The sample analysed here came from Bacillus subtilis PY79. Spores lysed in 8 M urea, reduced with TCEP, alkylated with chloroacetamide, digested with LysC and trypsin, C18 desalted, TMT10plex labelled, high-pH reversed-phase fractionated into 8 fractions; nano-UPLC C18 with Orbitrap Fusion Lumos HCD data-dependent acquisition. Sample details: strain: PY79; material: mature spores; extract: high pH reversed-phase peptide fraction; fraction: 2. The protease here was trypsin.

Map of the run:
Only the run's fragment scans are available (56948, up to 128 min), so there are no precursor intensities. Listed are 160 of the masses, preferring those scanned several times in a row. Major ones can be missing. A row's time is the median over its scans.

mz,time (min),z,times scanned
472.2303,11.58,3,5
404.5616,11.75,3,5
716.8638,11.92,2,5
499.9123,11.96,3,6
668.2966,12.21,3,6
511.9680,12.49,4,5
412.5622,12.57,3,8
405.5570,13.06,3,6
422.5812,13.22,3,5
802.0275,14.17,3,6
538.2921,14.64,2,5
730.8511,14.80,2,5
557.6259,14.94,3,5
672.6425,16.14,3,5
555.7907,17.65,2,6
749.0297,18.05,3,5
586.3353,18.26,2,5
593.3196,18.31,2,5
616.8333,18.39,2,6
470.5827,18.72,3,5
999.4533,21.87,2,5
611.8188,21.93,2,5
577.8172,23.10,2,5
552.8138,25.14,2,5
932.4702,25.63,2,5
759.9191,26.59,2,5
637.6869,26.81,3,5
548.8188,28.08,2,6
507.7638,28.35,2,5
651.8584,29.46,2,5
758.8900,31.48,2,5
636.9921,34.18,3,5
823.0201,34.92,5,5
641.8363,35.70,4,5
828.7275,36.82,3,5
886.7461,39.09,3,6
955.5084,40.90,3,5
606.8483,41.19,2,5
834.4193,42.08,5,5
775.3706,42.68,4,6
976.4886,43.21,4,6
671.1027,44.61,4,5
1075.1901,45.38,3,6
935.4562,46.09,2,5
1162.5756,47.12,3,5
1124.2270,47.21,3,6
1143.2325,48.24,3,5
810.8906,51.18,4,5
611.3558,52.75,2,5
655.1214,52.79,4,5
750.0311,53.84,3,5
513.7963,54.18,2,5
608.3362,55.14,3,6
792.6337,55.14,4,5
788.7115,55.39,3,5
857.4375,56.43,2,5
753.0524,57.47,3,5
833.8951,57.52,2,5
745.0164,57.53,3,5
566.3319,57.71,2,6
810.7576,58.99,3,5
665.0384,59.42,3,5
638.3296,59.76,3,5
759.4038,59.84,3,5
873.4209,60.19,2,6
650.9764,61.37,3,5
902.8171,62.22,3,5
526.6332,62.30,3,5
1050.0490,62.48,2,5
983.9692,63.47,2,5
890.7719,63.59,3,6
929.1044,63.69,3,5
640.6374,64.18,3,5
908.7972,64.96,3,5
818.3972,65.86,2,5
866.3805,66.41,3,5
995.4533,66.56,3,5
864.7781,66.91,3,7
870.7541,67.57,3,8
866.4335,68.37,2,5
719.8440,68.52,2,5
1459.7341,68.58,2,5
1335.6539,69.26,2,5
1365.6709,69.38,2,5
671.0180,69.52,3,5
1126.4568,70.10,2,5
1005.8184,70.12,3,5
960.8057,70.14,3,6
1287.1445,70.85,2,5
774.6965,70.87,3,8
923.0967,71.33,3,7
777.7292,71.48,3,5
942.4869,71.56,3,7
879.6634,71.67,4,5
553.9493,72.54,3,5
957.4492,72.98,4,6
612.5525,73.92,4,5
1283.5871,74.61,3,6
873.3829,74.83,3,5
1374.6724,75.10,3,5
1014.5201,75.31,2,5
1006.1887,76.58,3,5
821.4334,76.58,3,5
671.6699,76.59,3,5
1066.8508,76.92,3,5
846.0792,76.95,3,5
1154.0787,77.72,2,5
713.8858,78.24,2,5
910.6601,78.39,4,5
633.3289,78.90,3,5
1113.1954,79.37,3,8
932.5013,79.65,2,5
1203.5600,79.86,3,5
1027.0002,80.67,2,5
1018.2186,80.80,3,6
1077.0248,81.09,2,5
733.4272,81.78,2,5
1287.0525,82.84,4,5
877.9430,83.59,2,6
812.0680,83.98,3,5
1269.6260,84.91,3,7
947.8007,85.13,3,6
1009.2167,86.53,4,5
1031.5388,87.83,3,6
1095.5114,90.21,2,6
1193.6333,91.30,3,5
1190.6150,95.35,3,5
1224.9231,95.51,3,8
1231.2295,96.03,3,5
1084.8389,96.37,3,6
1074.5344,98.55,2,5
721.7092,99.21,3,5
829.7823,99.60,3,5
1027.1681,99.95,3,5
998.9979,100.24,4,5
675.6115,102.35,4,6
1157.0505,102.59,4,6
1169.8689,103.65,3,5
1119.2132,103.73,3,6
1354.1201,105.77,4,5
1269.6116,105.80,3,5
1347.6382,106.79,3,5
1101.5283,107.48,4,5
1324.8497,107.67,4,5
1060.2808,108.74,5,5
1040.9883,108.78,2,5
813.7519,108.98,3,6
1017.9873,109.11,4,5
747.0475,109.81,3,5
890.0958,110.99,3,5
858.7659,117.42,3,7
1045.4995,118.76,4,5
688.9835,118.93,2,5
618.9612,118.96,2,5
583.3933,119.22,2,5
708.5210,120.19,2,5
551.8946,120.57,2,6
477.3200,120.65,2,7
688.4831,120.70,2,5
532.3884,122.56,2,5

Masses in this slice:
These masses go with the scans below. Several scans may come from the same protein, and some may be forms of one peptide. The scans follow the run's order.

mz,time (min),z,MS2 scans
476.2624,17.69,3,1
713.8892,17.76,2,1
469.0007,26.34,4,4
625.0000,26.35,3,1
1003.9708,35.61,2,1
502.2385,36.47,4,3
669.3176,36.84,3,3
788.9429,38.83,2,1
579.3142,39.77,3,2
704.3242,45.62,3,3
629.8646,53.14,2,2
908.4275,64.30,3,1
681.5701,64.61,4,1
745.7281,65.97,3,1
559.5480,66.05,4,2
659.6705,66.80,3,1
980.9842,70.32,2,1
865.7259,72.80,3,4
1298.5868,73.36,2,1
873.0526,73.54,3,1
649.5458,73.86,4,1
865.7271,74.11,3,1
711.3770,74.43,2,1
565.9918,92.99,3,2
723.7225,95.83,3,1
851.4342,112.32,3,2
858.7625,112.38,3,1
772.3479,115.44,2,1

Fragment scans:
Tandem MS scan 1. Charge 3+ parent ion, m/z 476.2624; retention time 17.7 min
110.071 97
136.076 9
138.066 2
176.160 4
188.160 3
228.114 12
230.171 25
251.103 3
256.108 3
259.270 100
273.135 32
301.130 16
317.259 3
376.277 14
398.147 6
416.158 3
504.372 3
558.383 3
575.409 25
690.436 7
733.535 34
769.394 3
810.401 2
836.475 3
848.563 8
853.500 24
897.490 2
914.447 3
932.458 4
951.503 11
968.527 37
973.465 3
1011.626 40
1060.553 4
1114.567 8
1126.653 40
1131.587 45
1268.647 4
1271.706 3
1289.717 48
Peak annotations: 110.071 = imm H, 136.076 = imm Y, 230.171 = whole tag, 273.135 = a2+, 301.130 = b2+, 376.277 = y1+, 398.147 = b3-H2O+, 416.158 = b3+, 733.535 = y2+, 848.563 = y3+, 1011.626 = y4+, 1126.653 = y5+, 1271.706 = y6-H2O+, 1289.717 = y6+
Top hit: HYDYDK(tmt)K(tmt) - 0.99

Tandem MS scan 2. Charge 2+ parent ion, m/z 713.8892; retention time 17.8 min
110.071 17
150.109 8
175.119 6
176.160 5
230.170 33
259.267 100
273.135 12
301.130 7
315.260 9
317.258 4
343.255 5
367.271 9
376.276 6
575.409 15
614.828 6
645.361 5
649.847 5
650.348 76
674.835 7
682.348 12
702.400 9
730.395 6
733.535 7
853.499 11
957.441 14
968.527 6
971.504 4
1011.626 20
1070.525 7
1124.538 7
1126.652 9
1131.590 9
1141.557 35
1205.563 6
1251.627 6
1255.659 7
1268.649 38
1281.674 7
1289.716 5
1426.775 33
Same neutral mass as scan 1, in a different charge state and at about the same time. The peaks in common include that scan's b2+, y1+, y2+, y4+, y5+ and y6+.
Peak annotations: 110.071 = imm H, 230.170 = whole tag, 273.135 = a2+, 301.130 = b2+, 376.276 = y1+, 645.361 = y6++, 733.535 = y2+, 1011.626 = y4+, 1126.652 = y5+, 1289.716 = y6+, 1426.775 = precursor+
Top hit: HYDYDK(tmt)K(tmt) - 0.85

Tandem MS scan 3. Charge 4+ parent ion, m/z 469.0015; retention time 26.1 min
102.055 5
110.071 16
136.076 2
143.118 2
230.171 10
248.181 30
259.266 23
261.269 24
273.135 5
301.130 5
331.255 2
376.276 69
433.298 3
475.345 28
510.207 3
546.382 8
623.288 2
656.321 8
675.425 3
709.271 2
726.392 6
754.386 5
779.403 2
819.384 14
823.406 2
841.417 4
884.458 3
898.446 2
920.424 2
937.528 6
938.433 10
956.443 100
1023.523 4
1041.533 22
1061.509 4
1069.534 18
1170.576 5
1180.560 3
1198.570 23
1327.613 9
Peak annotations: 102.055 = imm E, 110.071 = imm H, 136.076 = imm Y, 230.171 = whole tag, 376.276 = y1+, 475.345 = y2+, 546.382 = y3+, 675.425 = y4+, 726.392 = a4+, 754.386 = b4+, 823.406 = b5-H2O+, 841.417 = b5+, 938.433 = b6-H2O+, 956.443 = b6+, 1041.533 = a7+, 1069.534 = b7+, 1170.576 = a8+, 1180.560 = b8-H2O+, 1198.570 = b8+, 1327.613 = b9+
Top hit: (tmt)-HYSHSDIEEAVK(tmt) - 0.99

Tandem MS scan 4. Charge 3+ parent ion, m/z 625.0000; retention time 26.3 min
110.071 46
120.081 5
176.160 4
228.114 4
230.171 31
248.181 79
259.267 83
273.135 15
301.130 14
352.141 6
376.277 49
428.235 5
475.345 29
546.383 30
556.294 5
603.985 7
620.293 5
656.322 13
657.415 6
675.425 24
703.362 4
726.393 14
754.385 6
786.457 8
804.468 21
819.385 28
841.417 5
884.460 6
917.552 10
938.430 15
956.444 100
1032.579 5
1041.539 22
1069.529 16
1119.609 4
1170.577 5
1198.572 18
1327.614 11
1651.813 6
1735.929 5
Same neutral mass as scan 3, in a different charge state and at about the same time. The peaks in common include scan 3's b6+, b7+, b8+, b9+, y1+, y2+, y3+ and y4+.
Peak annotations: 110.071 = imm H, 230.171 = whole tag, 376.277 = y1+, 475.345 = y2+, 546.383 = y3+, 657.415 = y4-H2O+, 675.425 = y4+, 726.393 = a4+, 754.385 = b4+, 786.457 = y5-H2O+, 804.468 = y5+, 841.417 = b5+, 917.552 = y6+, 938.430 = b6-H2O+, 956.444 = b6+, 1032.579 = y7+, 1041.539 = a7+, 1069.529 = b7+, 1119.609 = y8+, 1170.577 = a8+, 1198.572 = b8+, 1327.614 = b9+
Top hit: (tmt)-HYSHSDIEEAVK(tmt) - 0.99

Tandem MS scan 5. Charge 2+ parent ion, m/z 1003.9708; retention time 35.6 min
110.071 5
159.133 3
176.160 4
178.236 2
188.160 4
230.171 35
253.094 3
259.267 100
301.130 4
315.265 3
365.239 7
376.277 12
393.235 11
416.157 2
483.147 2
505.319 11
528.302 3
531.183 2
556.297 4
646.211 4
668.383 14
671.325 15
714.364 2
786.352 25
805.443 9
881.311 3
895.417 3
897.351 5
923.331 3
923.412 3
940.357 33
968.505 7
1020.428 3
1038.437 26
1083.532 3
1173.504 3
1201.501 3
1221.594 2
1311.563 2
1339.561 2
Peak annotations: 110.071 = imm H, 230.171 = whole tag, 253.094 = int DH, 301.130 = int YH, 365.239 = a1+, 376.277 = y1+, 393.235 = b1+, 416.157 = int HDY, 483.147 = int DDHD, 505.319 = y2+, 528.302 = a2+, 531.183 = int YDDH, 556.297 = b2+, 668.383 = y3+, 671.325 = b3+, 786.352 = b4+, 805.443 = y4+, 895.417 = a5+, 923.412 = b5+, 968.505 = y5+, 1020.428 = b6-H2O+, 1038.437 = b6+, 1083.532 = y6+, 1173.504 = a7+, 1201.501 = b7+
Top hit: (tmt)-YYDDHDYHYEK(tmt) as its M+1 isotope - 0.99

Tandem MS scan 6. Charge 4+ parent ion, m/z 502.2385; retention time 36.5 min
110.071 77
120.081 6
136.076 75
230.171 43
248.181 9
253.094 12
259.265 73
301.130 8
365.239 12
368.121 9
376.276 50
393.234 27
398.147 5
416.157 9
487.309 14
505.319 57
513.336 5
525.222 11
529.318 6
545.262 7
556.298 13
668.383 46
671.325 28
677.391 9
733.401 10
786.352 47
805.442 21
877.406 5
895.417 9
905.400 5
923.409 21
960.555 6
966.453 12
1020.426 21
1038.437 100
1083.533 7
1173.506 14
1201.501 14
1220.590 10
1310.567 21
Peak annotations: 110.071 = imm H, 136.076 = imm Y, 230.171 = whole tag, 253.094 = int DH, 301.130 = int YH, 365.239 = a1+, 368.121 = int DDH, 376.276 = y1+, 393.234 = b1+, 416.157 = int HDY, 487.309 = y2-H2O+, 505.319 = y2+, 556.298 = b2+, 668.383 = y3+, 671.325 = b3+, 786.352 = b4+, 805.442 = y4+, 895.417 = a5+, 905.400 = b5-H2O+, 923.409 = b5+, 1020.426 = b6-H2O+, 1038.437 = b6+, 1083.533 = y6+, 1173.506 = a7+, 1201.501 = b7+, 1220.590 = y7+
Top hit: (tmt)-YYDDHDYHYEK(tmt) - 0.99

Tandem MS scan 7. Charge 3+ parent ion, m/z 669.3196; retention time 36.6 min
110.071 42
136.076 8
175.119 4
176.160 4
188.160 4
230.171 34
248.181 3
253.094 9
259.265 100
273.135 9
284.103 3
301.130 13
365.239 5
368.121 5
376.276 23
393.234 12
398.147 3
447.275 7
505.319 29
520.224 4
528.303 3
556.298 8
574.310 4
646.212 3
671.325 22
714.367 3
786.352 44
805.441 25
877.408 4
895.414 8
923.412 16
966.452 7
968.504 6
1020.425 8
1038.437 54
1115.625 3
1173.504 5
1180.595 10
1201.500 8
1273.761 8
Same neutral mass as scan 6, in a different charge state and at about the same time. Shared peaks include that scan's b3+, b4+, b5+, b6+, b7+, y1+, y2+ and y4+.
Peak annotations: 110.071 = imm H, 136.076 = imm Y, 230.171 = whole tag, 253.094 = int DH, 273.135 = int YH-CO, 301.130 = int YH, 365.239 = a1+, 368.121 = int DDH, 376.276 = y1+, 393.234 = b1+, 505.319 = y2+, 528.303 = a2+, 556.298 = b2+, 671.325 = b3+, 786.352 = b4+, 805.441 = y4+, 895.414 = a5+, 923.412 = b5+, 968.504 = y5+, 1020.425 = b6-H2O+, 1038.437 = b6+, 1173.504 = a7+, 1201.500 = b7+
Top hit: (tmt)-YYDDHDYHYEK(tmt) - 0.90

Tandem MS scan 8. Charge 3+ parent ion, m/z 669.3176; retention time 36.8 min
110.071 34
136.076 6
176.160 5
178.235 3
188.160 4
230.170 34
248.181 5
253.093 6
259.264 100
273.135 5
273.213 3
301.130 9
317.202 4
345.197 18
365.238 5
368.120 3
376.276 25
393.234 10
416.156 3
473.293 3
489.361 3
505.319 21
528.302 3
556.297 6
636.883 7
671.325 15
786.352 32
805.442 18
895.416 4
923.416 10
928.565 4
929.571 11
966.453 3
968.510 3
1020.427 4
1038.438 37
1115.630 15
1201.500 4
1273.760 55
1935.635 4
Same precursor as scan 7 and at about the same time. Recurring here: that scan's b4+, b5+, b6+, b7+, y1+, y2+, y4+ and y5+.
Peak annotations: 110.071 = imm H, 136.076 = imm Y, 230.170 = whole tag, 253.093 = int DH, 273.135 = int YH-CO, 301.130 = int YH, 365.238 = a1+, 368.120 = int DDH, 376.276 = y1+, 393.234 = b1+, 416.156 = int HDY, 505.319 = y2+, 528.302 = a2+, 556.297 = b2+, 671.325 = b3+, 786.352 = b4+, 805.442 = y4+, 895.416 = a5+, 923.416 = b5+, 968.510 = y5+, 1020.427 = b6-H2O+, 1038.438 = b6+, 1201.500 = b7+
Top hit: (tmt)-YYDDHDYHYEK(tmt) - 0.99

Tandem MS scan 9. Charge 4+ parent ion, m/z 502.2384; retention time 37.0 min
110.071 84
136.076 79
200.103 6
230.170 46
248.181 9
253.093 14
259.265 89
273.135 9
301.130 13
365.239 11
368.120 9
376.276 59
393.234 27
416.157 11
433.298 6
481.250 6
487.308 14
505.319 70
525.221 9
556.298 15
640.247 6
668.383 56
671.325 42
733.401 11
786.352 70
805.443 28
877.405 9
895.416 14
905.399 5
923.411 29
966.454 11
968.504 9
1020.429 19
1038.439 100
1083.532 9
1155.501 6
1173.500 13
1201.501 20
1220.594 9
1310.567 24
The same precursor as scan 6. Shared peaks include scan 6's b6+, b7+, y1+, y2+, y3+, y4+, y6+ and y7+.
Peak annotations: 110.071 = imm H, 136.076 = imm Y, 230.170 = whole tag, 253.093 = int DH, 273.135 = int YH-CO, 301.130 = int YH, 365.239 = a1+, 368.120 = int DDH, 376.276 = y1+, 393.234 = b1+, 416.157 = int HDY, 487.308 = y2-H2O+, 505.319 = y2+, 556.298 = b2+, 668.383 = y3+, 671.325 = b3+, 786.352 = b4+, 805.443 = y4+, 895.416 = a5+, 905.399 = b5-H2O+, 923.411 = b5+, 968.504 = y5+, 1020.429 = b6-H2O+, 1038.439 = b6+, 1083.532 = y6+, 1173.500 = a7+, 1201.501 = b7+, 1220.594 = y7+
Top hit: (tmt)-YYDDHDYHYEK(tmt) - 0.99

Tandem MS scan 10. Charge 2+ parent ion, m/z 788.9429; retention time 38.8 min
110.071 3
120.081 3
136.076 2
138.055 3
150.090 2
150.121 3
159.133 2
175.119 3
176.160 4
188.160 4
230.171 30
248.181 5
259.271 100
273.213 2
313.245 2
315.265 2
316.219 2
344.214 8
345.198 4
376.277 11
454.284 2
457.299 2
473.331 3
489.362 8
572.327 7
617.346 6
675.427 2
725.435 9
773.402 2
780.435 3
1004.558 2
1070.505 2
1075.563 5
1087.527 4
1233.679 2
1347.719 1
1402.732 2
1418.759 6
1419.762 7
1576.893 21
Peak annotations: 230.171 = whole tag, 316.219 = a1+, 344.214 = b1+, 376.277 = y1+, 457.299 = b2+, 489.362 = y2+, 572.327 = b3+, 675.427 = y4+, 773.402 = b5+, 1004.558 = y7+, 1070.505 = b8-NH3+, 1087.527 = b8+
Top hit: (tmt)-NIDSNQADLK(tmt) as its M+1 isotope - 0.99

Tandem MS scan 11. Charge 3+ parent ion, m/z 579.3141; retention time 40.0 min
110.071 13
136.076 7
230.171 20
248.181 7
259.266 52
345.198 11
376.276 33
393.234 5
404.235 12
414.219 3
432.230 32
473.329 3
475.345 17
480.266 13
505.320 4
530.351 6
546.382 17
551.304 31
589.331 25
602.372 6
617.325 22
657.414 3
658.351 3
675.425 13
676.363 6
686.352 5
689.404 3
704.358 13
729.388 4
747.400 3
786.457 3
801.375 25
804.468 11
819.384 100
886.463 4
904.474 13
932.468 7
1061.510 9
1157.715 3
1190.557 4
Compared with scan 3, the neutral mass is about 137.06 Da lighter. The peaks in common include scan 3's y1+, y2+, y3+ and y4+. Shifted by that mass: scan 3's b4+ to 617.325 (b3+ here), b5+ to 704.358 (b4+ here), b6+ to 819.384 (b5+ here), b7+ to 932.468 (b6+ here), b8+ to 1061.510 (b7+ here).
Peak annotations: 110.071 = imm H, 136.076 = imm Y, 230.171 = whole tag, 376.276 = y1+, 393.234 = b1+, 475.345 = y2+, 480.266 = b2+, 546.382 = y3+, 551.304 = y8-H2O++, 589.331 = a3+, 617.325 = b3+, 657.414 = y4-H2O+, 675.425 = y4+, 676.363 = a4+, 686.352 = b4-H2O+, 704.358 = b4+, 786.457 = y5-H2O+, 801.375 = b5-H2O+, 804.468 = y5+, 819.384 = b5+, 904.474 = a6+, 932.468 = b6+, 1061.510 = b7+, 1190.557 = b8+
Top hit: (tmt)-YSHSDIEEAVK(tmt) - 0.99

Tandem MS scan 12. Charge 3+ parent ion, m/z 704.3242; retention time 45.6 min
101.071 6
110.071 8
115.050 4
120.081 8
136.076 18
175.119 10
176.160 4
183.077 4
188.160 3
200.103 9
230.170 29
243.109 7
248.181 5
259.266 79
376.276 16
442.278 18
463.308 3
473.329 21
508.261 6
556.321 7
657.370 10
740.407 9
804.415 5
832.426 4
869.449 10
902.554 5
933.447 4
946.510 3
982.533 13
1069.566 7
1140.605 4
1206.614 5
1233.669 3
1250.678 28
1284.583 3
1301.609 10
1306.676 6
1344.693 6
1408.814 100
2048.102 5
Peak annotations: nothing assigned
Top hit: no confident match

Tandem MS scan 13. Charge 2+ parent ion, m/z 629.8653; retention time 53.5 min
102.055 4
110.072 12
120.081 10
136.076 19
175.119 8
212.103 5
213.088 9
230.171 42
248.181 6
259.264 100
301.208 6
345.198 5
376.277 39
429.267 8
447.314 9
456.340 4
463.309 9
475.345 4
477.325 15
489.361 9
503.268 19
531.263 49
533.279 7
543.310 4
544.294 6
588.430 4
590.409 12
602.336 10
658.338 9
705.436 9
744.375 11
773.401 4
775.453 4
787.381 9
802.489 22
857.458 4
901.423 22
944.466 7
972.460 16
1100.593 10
Peak annotations: 102.055 = imm E, 175.119 = y1+, 230.171 = whole tag, 456.340 = b2+
Top hit: (tmt)-ILVVDDEAR - 0.90

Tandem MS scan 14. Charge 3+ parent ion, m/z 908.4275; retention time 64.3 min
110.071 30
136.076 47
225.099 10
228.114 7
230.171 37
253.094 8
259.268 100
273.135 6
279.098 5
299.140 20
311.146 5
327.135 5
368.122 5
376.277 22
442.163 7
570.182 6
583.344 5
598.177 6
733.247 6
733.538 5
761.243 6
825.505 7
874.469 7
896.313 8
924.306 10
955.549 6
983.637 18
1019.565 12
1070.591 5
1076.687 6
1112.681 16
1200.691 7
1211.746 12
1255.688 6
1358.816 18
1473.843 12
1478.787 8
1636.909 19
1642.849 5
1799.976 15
Peak annotations: 110.071 = imm H, 136.076 = imm Y, 225.099 = int DH-CO, 230.171 = whole tag, 253.094 = int DH, 279.098 = int YD, 299.140 = a2+, 327.135 = b2+, 368.122 = int DDH, 376.277 = y1+, 442.163 = b3+, 733.538 = y2+, 896.313 = a7+, 924.306 = b7+, 983.637 = y4+, 1112.681 = y5+, 1211.746 = y6+, 1358.816 = y7+, 1473.843 = y8+, 1636.909 = y9+, 1799.976 = y10+
Top hit: YYDDDDHYYDFVESYK(tmt)K(tmt) - 0.99

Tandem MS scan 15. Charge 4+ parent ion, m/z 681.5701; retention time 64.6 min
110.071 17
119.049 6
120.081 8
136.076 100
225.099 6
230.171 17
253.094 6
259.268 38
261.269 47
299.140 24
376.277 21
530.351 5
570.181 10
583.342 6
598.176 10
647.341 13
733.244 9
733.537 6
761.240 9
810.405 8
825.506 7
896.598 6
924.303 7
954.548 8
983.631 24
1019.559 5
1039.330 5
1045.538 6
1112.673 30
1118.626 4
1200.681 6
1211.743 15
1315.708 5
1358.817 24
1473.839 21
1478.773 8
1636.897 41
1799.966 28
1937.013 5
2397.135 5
Same neutral mass as scan 14, in a different charge state and at about the same time. The peaks in common include that scan's y2+, y4+, y5+, y6+, y7+, y8+, y9+ and y10+.
Peak annotations: 110.071 = imm H, 120.081 = imm F, 136.076 = imm Y, 225.099 = int DH-CO, 230.171 = whole tag, 253.094 = int DH, 299.140 = a2+, 376.277 = y1+, 733.537 = y2+, 896.598 = y3+, 924.303 = b7+, 983.631 = y4+, 1112.673 = y5+, 1211.743 = y6+, 1358.817 = y7+, 1473.839 = y8+, 1636.897 = y9+, 1799.966 = y10+, 1937.013 = y11+, 2397.135 = y15+
Top hit: YYDDDDHYYDFVESYK(tmt)K(tmt) - 0.99

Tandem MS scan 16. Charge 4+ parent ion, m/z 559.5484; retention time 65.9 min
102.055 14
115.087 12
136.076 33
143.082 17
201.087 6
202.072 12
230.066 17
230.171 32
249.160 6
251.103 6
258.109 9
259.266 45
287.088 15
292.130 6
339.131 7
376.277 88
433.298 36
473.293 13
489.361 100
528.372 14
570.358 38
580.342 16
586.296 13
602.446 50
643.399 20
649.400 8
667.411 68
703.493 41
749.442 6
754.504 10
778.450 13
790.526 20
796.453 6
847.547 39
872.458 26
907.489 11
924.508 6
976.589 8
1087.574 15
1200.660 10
Peak annotations: 102.055 = imm E, 136.076 = imm Y, 230.171 = whole tag, 376.277 = y1+, 433.298 = y2+, 570.358 = y3+, 649.400 = y4-H2O+, 667.411 = y4+, 778.450 = y5-H2O+, 796.453 = y5+, 872.458 = b5+, 907.489 = y6-NH3+, 924.508 = y6+, 1087.574 = y7+, 1200.660 = y8+
Top hit: (tmt)-EGLK(succ)DYLYQEPHGK(tmt) - 0.85

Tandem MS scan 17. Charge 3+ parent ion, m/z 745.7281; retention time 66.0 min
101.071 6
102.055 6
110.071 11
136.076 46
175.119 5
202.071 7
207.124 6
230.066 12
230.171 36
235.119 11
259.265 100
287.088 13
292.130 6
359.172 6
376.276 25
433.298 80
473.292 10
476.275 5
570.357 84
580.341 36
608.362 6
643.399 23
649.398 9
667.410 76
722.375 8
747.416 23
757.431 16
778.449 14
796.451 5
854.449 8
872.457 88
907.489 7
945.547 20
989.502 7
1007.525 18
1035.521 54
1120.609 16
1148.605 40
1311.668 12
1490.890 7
The same neutral mass as scan 16, in a different charge state and at about the same time. The peaks in common include that scan's b5+, y1+, y2+, y3+, y4+ and y5+.
Peak annotations: 101.071 = imm Q, 102.055 = imm E, 110.071 = imm H, 136.076 = imm Y, 207.124 = int PH-CO, 230.171 = whole tag, 235.119 = int PH, 292.130 = int YQ, 376.276 = y1+, 433.298 = y2+, 570.357 = y3+, 649.398 = y4-H2O+, 667.410 = y4+, 757.431 = b4+, 778.449 = y5-H2O+, 796.451 = y5+, 854.449 = b5-H2O+, 872.457 = b5+, 907.489 = y6-NH3+, 1007.525 = a6+, 1035.521 = b6+, 1120.609 = a7+, 1148.605 = b7+, 1311.668 = b8+
Top hit: (tmt)-EGLK(succ)DYLYQEPHGK(tmt) - 0.90

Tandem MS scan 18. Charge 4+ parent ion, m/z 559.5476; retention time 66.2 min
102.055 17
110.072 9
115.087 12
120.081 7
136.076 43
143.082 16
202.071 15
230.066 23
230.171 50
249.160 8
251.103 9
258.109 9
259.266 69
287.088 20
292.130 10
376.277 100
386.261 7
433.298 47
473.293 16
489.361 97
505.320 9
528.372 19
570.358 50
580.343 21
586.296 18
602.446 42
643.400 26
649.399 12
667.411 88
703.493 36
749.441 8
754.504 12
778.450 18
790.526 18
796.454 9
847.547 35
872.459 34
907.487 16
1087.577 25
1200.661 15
Same neutral mass as scan 17, at another charge and at about the same time. The peaks in common include that scan's b5+, y1+, y2+, y3+, y4+ and y5+.
Peak annotations: 102.055 = imm E, 110.072 = imm H, 136.076 = imm Y, 230.171 = whole tag, 258.109 = int QE, 292.130 = int YQ, 376.277 = y1+, 433.298 = y2+, 570.358 = y3+, 649.399 = y4-H2O+, 667.411 = y4+, 778.450 = y5-H2O+, 796.454 = y5+, 872.459 = b5+, 907.487 = y6-NH3+, 1087.577 = y7+, 1200.661 = y8+
Top hit: (tmt)-EGLK(succ)DYLYQEPHGK(tmt) - 0.85

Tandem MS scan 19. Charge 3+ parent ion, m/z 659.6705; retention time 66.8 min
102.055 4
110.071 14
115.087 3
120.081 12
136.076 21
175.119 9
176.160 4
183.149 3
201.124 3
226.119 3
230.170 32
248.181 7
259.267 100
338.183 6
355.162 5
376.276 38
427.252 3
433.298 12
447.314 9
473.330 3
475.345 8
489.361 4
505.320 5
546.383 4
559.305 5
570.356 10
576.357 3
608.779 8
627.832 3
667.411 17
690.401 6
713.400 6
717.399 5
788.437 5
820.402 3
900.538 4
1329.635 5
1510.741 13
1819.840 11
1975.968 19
Peak annotations: 120.081 = imm F, 136.076 = imm Y, 175.119 = y1+, 230.170 = whole tag, 338.183 = y2+, 559.305 = b3+, 713.400 = y5+
Top hit: (tmt)-SNQFNAGDTVYVIYR as its M+1 isotope - 0.35; (tmt)-SNQFN(deam)AGDTVYVIYR - 0.35
Deamidation and a 13C precursor both add about 1 Da.

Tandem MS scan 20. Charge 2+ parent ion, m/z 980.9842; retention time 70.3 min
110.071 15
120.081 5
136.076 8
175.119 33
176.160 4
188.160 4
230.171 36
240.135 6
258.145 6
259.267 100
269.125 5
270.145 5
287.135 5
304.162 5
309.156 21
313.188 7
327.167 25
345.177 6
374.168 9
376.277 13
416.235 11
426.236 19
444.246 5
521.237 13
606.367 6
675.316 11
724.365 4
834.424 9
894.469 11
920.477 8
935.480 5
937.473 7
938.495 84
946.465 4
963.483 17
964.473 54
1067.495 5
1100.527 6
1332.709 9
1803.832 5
Peak annotations: 136.076 = imm Y, 175.119 = y1+, 230.171 = whole tag, 287.135 = y2-NH3+, 304.162 = y2+, 675.316 = b4+, 894.469 = y8+
Top hit: (tmt)-SENDVYEYLSAGVER as its M+1 isotope - 0.75

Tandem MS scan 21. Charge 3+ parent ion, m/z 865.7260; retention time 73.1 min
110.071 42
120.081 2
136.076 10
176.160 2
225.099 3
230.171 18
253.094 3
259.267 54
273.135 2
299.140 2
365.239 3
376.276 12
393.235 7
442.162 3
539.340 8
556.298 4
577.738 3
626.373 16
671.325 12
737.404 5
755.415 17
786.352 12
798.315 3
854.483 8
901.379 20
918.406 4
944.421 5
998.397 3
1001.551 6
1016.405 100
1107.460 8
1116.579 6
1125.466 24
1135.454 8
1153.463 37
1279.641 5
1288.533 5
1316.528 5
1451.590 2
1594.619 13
Peak annotations: 110.071 = imm H, 120.081 = imm F, 136.076 = imm Y, 225.099 = int DH-CO, 230.171 = whole tag, 253.094 = int DH, 365.239 = a1+, 376.276 = y1+, 393.235 = b1+, 442.162 = int YYD, 539.340 = y2+, 556.298 = b2+, 626.373 = y3+, 671.325 = b3+, 737.404 = y4-H2O+, 755.415 = y4+, 786.352 = b4+, 854.483 = y5+, 901.379 = b5+, 998.397 = b6-H2O+, 1001.551 = y6+, 1016.405 = b6+, 1116.579 = y7+, 1125.466 = a7+, 1135.454 = b7-H2O+, 1153.463 = b7+, 1279.641 = y8+, 1288.533 = a8+, 1316.528 = b8+, 1594.619 = b10+
Top hit: (tmt)-YYDDDDHYYDFVESYK(tmt) - 0.99

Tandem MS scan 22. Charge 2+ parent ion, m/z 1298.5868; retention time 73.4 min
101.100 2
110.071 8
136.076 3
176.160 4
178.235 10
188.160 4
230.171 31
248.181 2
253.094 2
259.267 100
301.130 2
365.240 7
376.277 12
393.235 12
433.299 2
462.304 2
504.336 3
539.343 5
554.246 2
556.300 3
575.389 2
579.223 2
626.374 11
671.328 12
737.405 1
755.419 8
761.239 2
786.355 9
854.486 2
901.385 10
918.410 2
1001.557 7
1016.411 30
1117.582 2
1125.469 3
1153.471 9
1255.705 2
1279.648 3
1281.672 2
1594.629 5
Peak annotations: 110.071 = imm H, 136.076 = imm Y, 230.171 = whole tag, 253.094 = int DH, 301.130 = int HY, 365.240 = a1+, 376.277 = y1+, 393.235 = b1+, 539.343 = y2+, 556.300 = b2+, 579.223 = int DHYY, 626.374 = y3+, 671.328 = b3+, 737.405 = y4-H2O+, 755.419 = y4+, 786.355 = b4+, 854.486 = y5+, 901.385 = b5+, 1001.557 = y6+, 1016.411 = b6+, 1125.469 = a7+, 1153.471 = b7+, 1279.648 = y8+, 1594.629 = b10+
Top hit: (tmt)-YYDDDDHYYDFVESYK(tmt) as its M+1 isotope - 0.99

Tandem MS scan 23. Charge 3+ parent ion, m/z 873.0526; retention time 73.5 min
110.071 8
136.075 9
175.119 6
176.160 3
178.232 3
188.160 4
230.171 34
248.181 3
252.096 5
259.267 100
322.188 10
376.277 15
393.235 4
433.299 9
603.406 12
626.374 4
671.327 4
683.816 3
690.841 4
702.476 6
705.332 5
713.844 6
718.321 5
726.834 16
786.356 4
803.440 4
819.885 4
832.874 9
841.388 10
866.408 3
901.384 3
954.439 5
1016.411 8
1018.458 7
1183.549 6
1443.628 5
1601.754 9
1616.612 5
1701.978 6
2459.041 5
Against scan 21, this peptide measures about 21.98 Da heavier. The peaks in common include scan 21's b1+, b3+, b4+, b5+, b6+, y1+ and y3+. Moved by the same mass: that scan's b10+ to 1616.612.
Peak annotations: 110.071 = imm H, 136.075 = imm Y, 230.171 = whole tag, 376.277 = y1+, 393.235 = b1+, 626.374 = y3+, 671.327 = b3+, 786.356 = b4+, 901.384 = b5+, 1016.411 = b6+, 1601.754 = y10+, 1616.612 = b10+
Top hit: (tmt)-YYDDDDHYYDFVESYK(tmt) with a sodium ion in place of a proton (+21.982 Da) (unlocalised) - 0.90

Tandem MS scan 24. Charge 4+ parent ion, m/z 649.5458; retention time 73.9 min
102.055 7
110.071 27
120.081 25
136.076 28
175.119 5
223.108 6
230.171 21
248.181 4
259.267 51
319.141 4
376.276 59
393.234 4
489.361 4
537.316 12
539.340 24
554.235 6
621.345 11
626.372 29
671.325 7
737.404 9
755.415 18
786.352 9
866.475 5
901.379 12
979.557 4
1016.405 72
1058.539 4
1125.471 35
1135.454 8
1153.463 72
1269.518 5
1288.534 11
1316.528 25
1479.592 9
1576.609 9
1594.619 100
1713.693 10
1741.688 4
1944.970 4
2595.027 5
The same neutral mass as scan 21, at another charge. Shared peaks include scan 21's b6+, b7+, b8+, b10+, y1+, y2+, y3+ and y4+.
Peak annotations: 102.055 = imm E, 110.071 = imm H, 120.081 = imm F, 136.076 = imm Y, 230.171 = whole tag, 376.276 = y1+, 393.234 = b1+, 539.340 = y2+, 626.372 = y3+, 671.325 = b3+, 737.404 = y4-H2O+, 755.415 = y4+, 786.352 = b4+, 901.379 = b5+, 1016.405 = b6+, 1125.471 = a7+, 1135.454 = b7-H2O+, 1153.463 = b7+, 1288.534 = a8+, 1316.528 = b8+, 1479.592 = b9+, 1576.609 = b10-H2O+, 1594.619 = b10+, 1713.693 = a11+, 1741.688 = b11+
Top hit: (tmt)-YYDDDDHYYDFVESYK(tmt) - 0.99

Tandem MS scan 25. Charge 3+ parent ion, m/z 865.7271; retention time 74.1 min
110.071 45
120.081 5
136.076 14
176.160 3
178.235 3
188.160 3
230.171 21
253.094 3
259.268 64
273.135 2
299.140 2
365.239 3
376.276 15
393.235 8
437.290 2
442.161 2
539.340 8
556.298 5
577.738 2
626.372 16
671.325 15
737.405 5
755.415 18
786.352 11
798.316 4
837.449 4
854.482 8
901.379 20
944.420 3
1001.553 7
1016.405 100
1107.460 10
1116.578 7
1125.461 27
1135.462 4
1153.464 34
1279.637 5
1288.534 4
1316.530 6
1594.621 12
The same precursor as scan 21. Recurring here: scan 21's y1+, y2+, y3+, y4+, y5+, y6+, y7+ and y8+.
Peak annotations: 110.071 = imm H, 120.081 = imm F, 136.076 = imm Y, 230.171 = whole tag, 253.094 = int DH, 365.239 = a1+, 376.276 = y1+, 393.235 = b1+, 442.161 = int YYD, 539.340 = y2+, 556.298 = b2+, 626.372 = y3+, 671.325 = b3+, 737.405 = y4-H2O+, 755.415 = y4+, 786.352 = b4+, 837.449 = y5-NH3+, 854.482 = y5+, 901.379 = b5+, 1001.553 = y6+, 1016.405 = b6+, 1116.578 = y7+, 1135.462 = b7-H2O+, 1153.464 = b7+, 1279.637 = y8+, 1288.534 = a8+, 1316.530 = b8+, 1594.621 = b10+
Top hit: (tmt)-YYDDDDHYYDFVESYK(tmt) - 0.99

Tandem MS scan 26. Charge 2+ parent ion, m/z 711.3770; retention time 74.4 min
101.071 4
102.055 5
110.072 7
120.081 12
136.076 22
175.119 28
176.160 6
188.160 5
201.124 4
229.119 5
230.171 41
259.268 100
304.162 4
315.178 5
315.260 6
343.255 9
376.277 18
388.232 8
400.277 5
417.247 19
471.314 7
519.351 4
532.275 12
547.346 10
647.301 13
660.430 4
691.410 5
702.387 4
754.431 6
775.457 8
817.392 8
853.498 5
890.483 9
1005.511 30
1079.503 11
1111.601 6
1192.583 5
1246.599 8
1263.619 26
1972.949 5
Peak annotations: 102.055 = imm E, 120.081 = imm F, 175.119 = y1+, 230.171 = whole tag, 304.162 = y2+, 315.260 = a1+, 343.255 = b1+, 400.277 = b2+, 417.247 = y3+, 519.351 = a3+, 532.275 = y4+, 547.346 = b3+, 647.301 = y5+, 660.430 = b4+, 775.457 = b5+, 890.483 = b6+, 1005.511 = b7+, 1079.503 = y9+
Top hit: (tmt)-LGFLDDDIER - 0.99

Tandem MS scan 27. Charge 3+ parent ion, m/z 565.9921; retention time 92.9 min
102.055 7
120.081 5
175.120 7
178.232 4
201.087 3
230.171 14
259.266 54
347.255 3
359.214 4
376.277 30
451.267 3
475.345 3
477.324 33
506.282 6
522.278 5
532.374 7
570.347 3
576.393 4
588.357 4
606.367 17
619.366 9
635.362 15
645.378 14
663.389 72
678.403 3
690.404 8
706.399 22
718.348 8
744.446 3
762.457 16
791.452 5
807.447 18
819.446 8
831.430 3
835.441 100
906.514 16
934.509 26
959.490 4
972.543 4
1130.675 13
Peak annotations: 102.055 = imm E, 120.081 = imm F, 230.171 = whole tag, 359.214 = b1+, 376.277 = y1+, 506.282 = b2+, 619.366 = b3+, 678.403 = a4+, 706.399 = b4+
Top hit: (tmt)-EFISAITYYK(tmt) as its M+3 isotope - 0.45

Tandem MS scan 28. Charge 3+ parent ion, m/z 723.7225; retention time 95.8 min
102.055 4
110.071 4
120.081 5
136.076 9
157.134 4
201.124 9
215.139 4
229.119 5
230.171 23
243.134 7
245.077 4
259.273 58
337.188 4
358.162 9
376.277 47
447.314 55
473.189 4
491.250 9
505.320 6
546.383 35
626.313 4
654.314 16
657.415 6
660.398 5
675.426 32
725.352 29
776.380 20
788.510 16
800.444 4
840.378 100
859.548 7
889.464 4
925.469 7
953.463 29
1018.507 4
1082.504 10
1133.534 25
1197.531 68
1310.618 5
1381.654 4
Peak annotations: 102.055 = imm E, 136.076 = imm Y, 201.124 = int DI-CO, 215.139 = int IE-CO, 229.119 = int DI, 230.171 = whole tag, 243.134 = int IE, 245.077 = int ED, 358.162 = int DIE, 376.277 = y1+, 447.314 = y2+, 473.189 = int DIED, 491.250 = b2+, 546.383 = y3+, 626.313 = a3+, 654.314 = b3+, 657.415 = y4-H2O+, 675.426 = y4+, 725.352 = b4+, 776.380 = b5-CH4SO+, 788.510 = y5+, 840.378 = b5+, 859.548 = y6+, 889.464 = b6-CH4SO+, 925.469 = a6+, 953.463 = b6+, 1018.507 = b7-CH4SO+, 1082.504 = b7+, 1133.534 = b8-CH4SO+, 1197.531 = b8+, 1310.618 = b9+, 1381.654 = b10+
Top hit: (tmt)-NM(ox)YADIEDLALEVAK(tmt) - 0.99

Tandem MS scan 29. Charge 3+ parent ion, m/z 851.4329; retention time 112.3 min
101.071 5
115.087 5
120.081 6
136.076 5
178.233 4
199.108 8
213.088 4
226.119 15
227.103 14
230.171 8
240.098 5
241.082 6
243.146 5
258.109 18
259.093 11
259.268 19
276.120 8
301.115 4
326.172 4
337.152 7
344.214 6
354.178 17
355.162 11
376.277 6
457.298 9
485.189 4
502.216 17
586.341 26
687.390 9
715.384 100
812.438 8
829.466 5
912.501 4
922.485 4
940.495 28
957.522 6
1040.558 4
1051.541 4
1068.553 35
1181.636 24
Peak annotations: 101.071 = imm Q, 199.108 = int EP-CO, 226.119 = int PQ, 227.103 = int EP, 230.171 = whole tag, 258.109 = y2-H2O+, 259.093 = y2-NH3+, 276.120 = y2+, 301.115 = int ADN, 337.152 = int EPQ-H2O, 344.214 = b1+, 354.178 = int PQQ, 355.162 = int EPQ, 457.298 = b2+, 485.189 = y4-NH3+, 502.216 = y4+, 586.341 = b3+, 687.390 = a4+, 715.384 = b4+, 812.438 = b5+, 912.501 = a6+, 922.485 = b6-H2O+, 940.495 = b6+, 1040.558 = a7+, 1068.553 = b7+, 1181.636 = b8+
Top hit: (tmt)-NLEEPQQLLETLADNLPEQE - 0.99

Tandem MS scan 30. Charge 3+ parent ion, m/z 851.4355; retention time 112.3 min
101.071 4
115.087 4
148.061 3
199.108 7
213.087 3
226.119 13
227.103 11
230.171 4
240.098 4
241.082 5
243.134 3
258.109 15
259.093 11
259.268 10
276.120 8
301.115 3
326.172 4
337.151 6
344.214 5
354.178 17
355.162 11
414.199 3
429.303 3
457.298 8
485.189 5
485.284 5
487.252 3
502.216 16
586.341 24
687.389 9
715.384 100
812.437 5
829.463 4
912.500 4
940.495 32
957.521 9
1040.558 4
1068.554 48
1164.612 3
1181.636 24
The same precursor as scan 29 and at about the same time. The peaks in common include scan 29's b3+, b4+, b5+, b6+, b7+, b8+, y2+ and y4+.
Peak annotations: 101.071 = imm Q, 148.061 = y1+, 199.108 = int EP-CO, 226.119 = int PQ, 227.103 = int EP, 230.171 = whole tag, 243.134 = int LE, 258.109 = y2-H2O+, 259.093 = y2-NH3+, 276.120 = y2+, 301.115 = int ADN, 337.151 = int EPQ-H2O, 344.214 = b1+, 354.178 = int PQQ, 355.162 = int EPQ, 414.199 = int LADN, 429.303 = a2+, 457.298 = b2+, 485.189 = y4-NH3+, 502.216 = y4+, 586.341 = b3+, 687.389 = a4+, 715.384 = b4+, 812.437 = b5+, 912.500 = a6+, 940.495 = b6+, 1040.558 = a7+, 1068.554 = b7+, 1164.612 = b8-NH3+, 1181.636 = b8+
Top hit: (tmt)-NLEEPQQLLETLADNLPEQE - 0.99

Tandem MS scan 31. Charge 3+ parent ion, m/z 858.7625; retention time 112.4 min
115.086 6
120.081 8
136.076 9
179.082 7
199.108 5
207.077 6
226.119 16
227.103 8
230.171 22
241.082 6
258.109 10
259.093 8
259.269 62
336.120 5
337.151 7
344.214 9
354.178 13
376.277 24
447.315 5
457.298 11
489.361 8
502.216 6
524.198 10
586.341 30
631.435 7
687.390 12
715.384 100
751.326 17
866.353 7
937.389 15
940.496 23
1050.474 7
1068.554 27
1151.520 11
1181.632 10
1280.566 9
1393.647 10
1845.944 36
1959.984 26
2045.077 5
Against scan 30, this peptide measures about 21.98 Da heavier. Shared peaks include scan 30's b1+, b2+, b3+, b4+, b6+, b7+ and b8+. Moved by the same mass: scan 30's y4+ to 524.198.
Peak annotations: 199.108 = int EP-CO, 226.119 = int PQ, 227.103 = int EP, 230.171 = whole tag, 258.109 = y2-H2O+, 259.093 = y2-NH3+, 344.214 = b1+, 354.178 = int PQQ, 457.298 = b2+, 524.198 = y4+, 586.341 = b3+, 687.390 = a4+, 715.384 = b4+, 751.326 = y6+, 866.353 = y7+, 937.389 = y8+, 940.496 = b6+, 1050.474 = y9+, 1068.554 = b7+, 1151.520 = y10+, 1181.632 = b8+, 1280.566 = y11+, 1393.647 = y12+
Top hit: (tmt)-NLEEPQQLLETLADNLPEQE and a sodium ion in place of a proton (+21.982 Da), position not fixed by the fragments - 0.90

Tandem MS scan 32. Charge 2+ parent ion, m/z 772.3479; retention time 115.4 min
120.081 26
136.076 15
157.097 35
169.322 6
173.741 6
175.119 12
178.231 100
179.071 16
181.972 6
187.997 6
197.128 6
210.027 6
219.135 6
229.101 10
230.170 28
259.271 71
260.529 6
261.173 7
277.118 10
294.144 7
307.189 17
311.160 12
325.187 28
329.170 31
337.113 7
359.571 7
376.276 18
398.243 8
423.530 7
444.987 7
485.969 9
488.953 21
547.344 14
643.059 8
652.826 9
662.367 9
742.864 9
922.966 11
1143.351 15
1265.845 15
Peak annotations: nothing assigned
Top hit: none found

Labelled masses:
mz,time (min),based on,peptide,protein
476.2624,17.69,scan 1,HYDYDK(tmt)K(tmt),ynzH
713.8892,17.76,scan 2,HYDYDK(tmt)K(tmt),ynzH
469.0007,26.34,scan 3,(tmt)-HYSHSDIEEAVK(tmt),cotG
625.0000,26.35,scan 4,(tmt)-HYSHSDIEEAVK(tmt),cotG
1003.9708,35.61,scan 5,(tmt)-YYDDHDYHYEK(tmt) as its M+1 isotope,ynzH
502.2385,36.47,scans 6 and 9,(tmt)-YYDDHDYHYEK(tmt),ynzH
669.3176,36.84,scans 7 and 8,(tmt)-YYDDHDYHYEK(tmt),ynzH
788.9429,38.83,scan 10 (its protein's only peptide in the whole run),(tmt)-NIDSNQADLK(tmt) as its M+1 isotope,rapC (rests on one peptide)
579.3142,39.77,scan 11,(tmt)-YSHSDIEEAVK(tmt),cotG
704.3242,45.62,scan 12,unassigned,-
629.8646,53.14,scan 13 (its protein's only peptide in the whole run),(tmt)-ILVVDDEAR,resD (rests on one peptide)
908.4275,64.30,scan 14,YYDDDDHYYDFVESYK(tmt)K(tmt),ynzH
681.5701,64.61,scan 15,YYDDDDHYYDFVESYK(tmt)K(tmt),ynzH
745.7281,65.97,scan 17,(tmt)-EGLK(succ)DYLYQEPHGK(tmt),cotG
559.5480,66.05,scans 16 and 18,(tmt)-EGLK(succ)DYLYQEPHGK(tmt),cotG
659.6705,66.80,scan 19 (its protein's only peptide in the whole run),(tmt)-SNQFNAGDTVYVIYR as its M+1 isotope (only a guess),"splA, if the peptide is right (rests on one peptide)"
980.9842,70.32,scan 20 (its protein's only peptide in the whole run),(tmt)-SENDVYEYLSAGVER as its M+1 isotope (uncertain),"hisA, if the peptide is right (rests on one peptide)"
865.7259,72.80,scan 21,(tmt)-YYDDDDHYYDFVESYK(tmt),ynzH
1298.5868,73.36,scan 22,(tmt)-YYDDDDHYYDFVESYK(tmt) as its M+1 isotope,ynzH
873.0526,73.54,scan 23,"(tmt)-YYDDDDHYYDFVESYK(tmt) plus a sodium ion in place of a proton (+21.982 Da), site not determined",ynzH
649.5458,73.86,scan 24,(tmt)-YYDDDDHYYDFVESYK(tmt),ynzH
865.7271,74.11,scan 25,(tmt)-YYDDDDHYYDFVESYK(tmt),ynzH
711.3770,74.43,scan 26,(tmt)-LGFLDDDIER,yqaP
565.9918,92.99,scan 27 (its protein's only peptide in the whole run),(tmt)-EFISAITYYK(tmt) as its M+3 isotope (only a guess),"rapC, if the peptide is right (rests on one peptide)"
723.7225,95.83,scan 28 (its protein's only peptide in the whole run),(tmt)-NM(ox)YADIEDLALEVAK(tmt),rapC (rests on one peptide)
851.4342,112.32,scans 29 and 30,(tmt)-NLEEPQQLLETLADNLPEQE,yqaP
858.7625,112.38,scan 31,"(tmt)-NLEEPQQLLETLADNLPEQE, carrying a sodium ion in place of a proton (+21.982 Da) at an undetermined site",yqaP
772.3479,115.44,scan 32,unassigned,-

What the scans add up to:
- Scans 1, 2, 5, 6, 7, 8, 9, 14, 15, 21, 22, 23, 24 and 25: 4 peptides of Uncharacterized protein YnzH (ynzH, O31802). These scans cover residues 42-48, 56-66 and 68-84 of its 86 residues.
- Scans 3, 4, 11, 16, 17 and 18: 3 peptides of Spore coat protein G (cotG, P39801). These scans cover residues 3-14 and 19-32 of its 195 residues.
- Scans 10 and 28: 2 peptides of Regulatory protein RapC (rapC, P94415). These scans cover residues 88-97 and 332-346 of its 382 residues. Scan 27 may belong here too.
- Scans 26, 29, 30 and 31: 2 peptides of Uncharacterized protein YqaP (yqaP, P45913). These scans cover residues 48-57 and 290-309 of its 309 residues.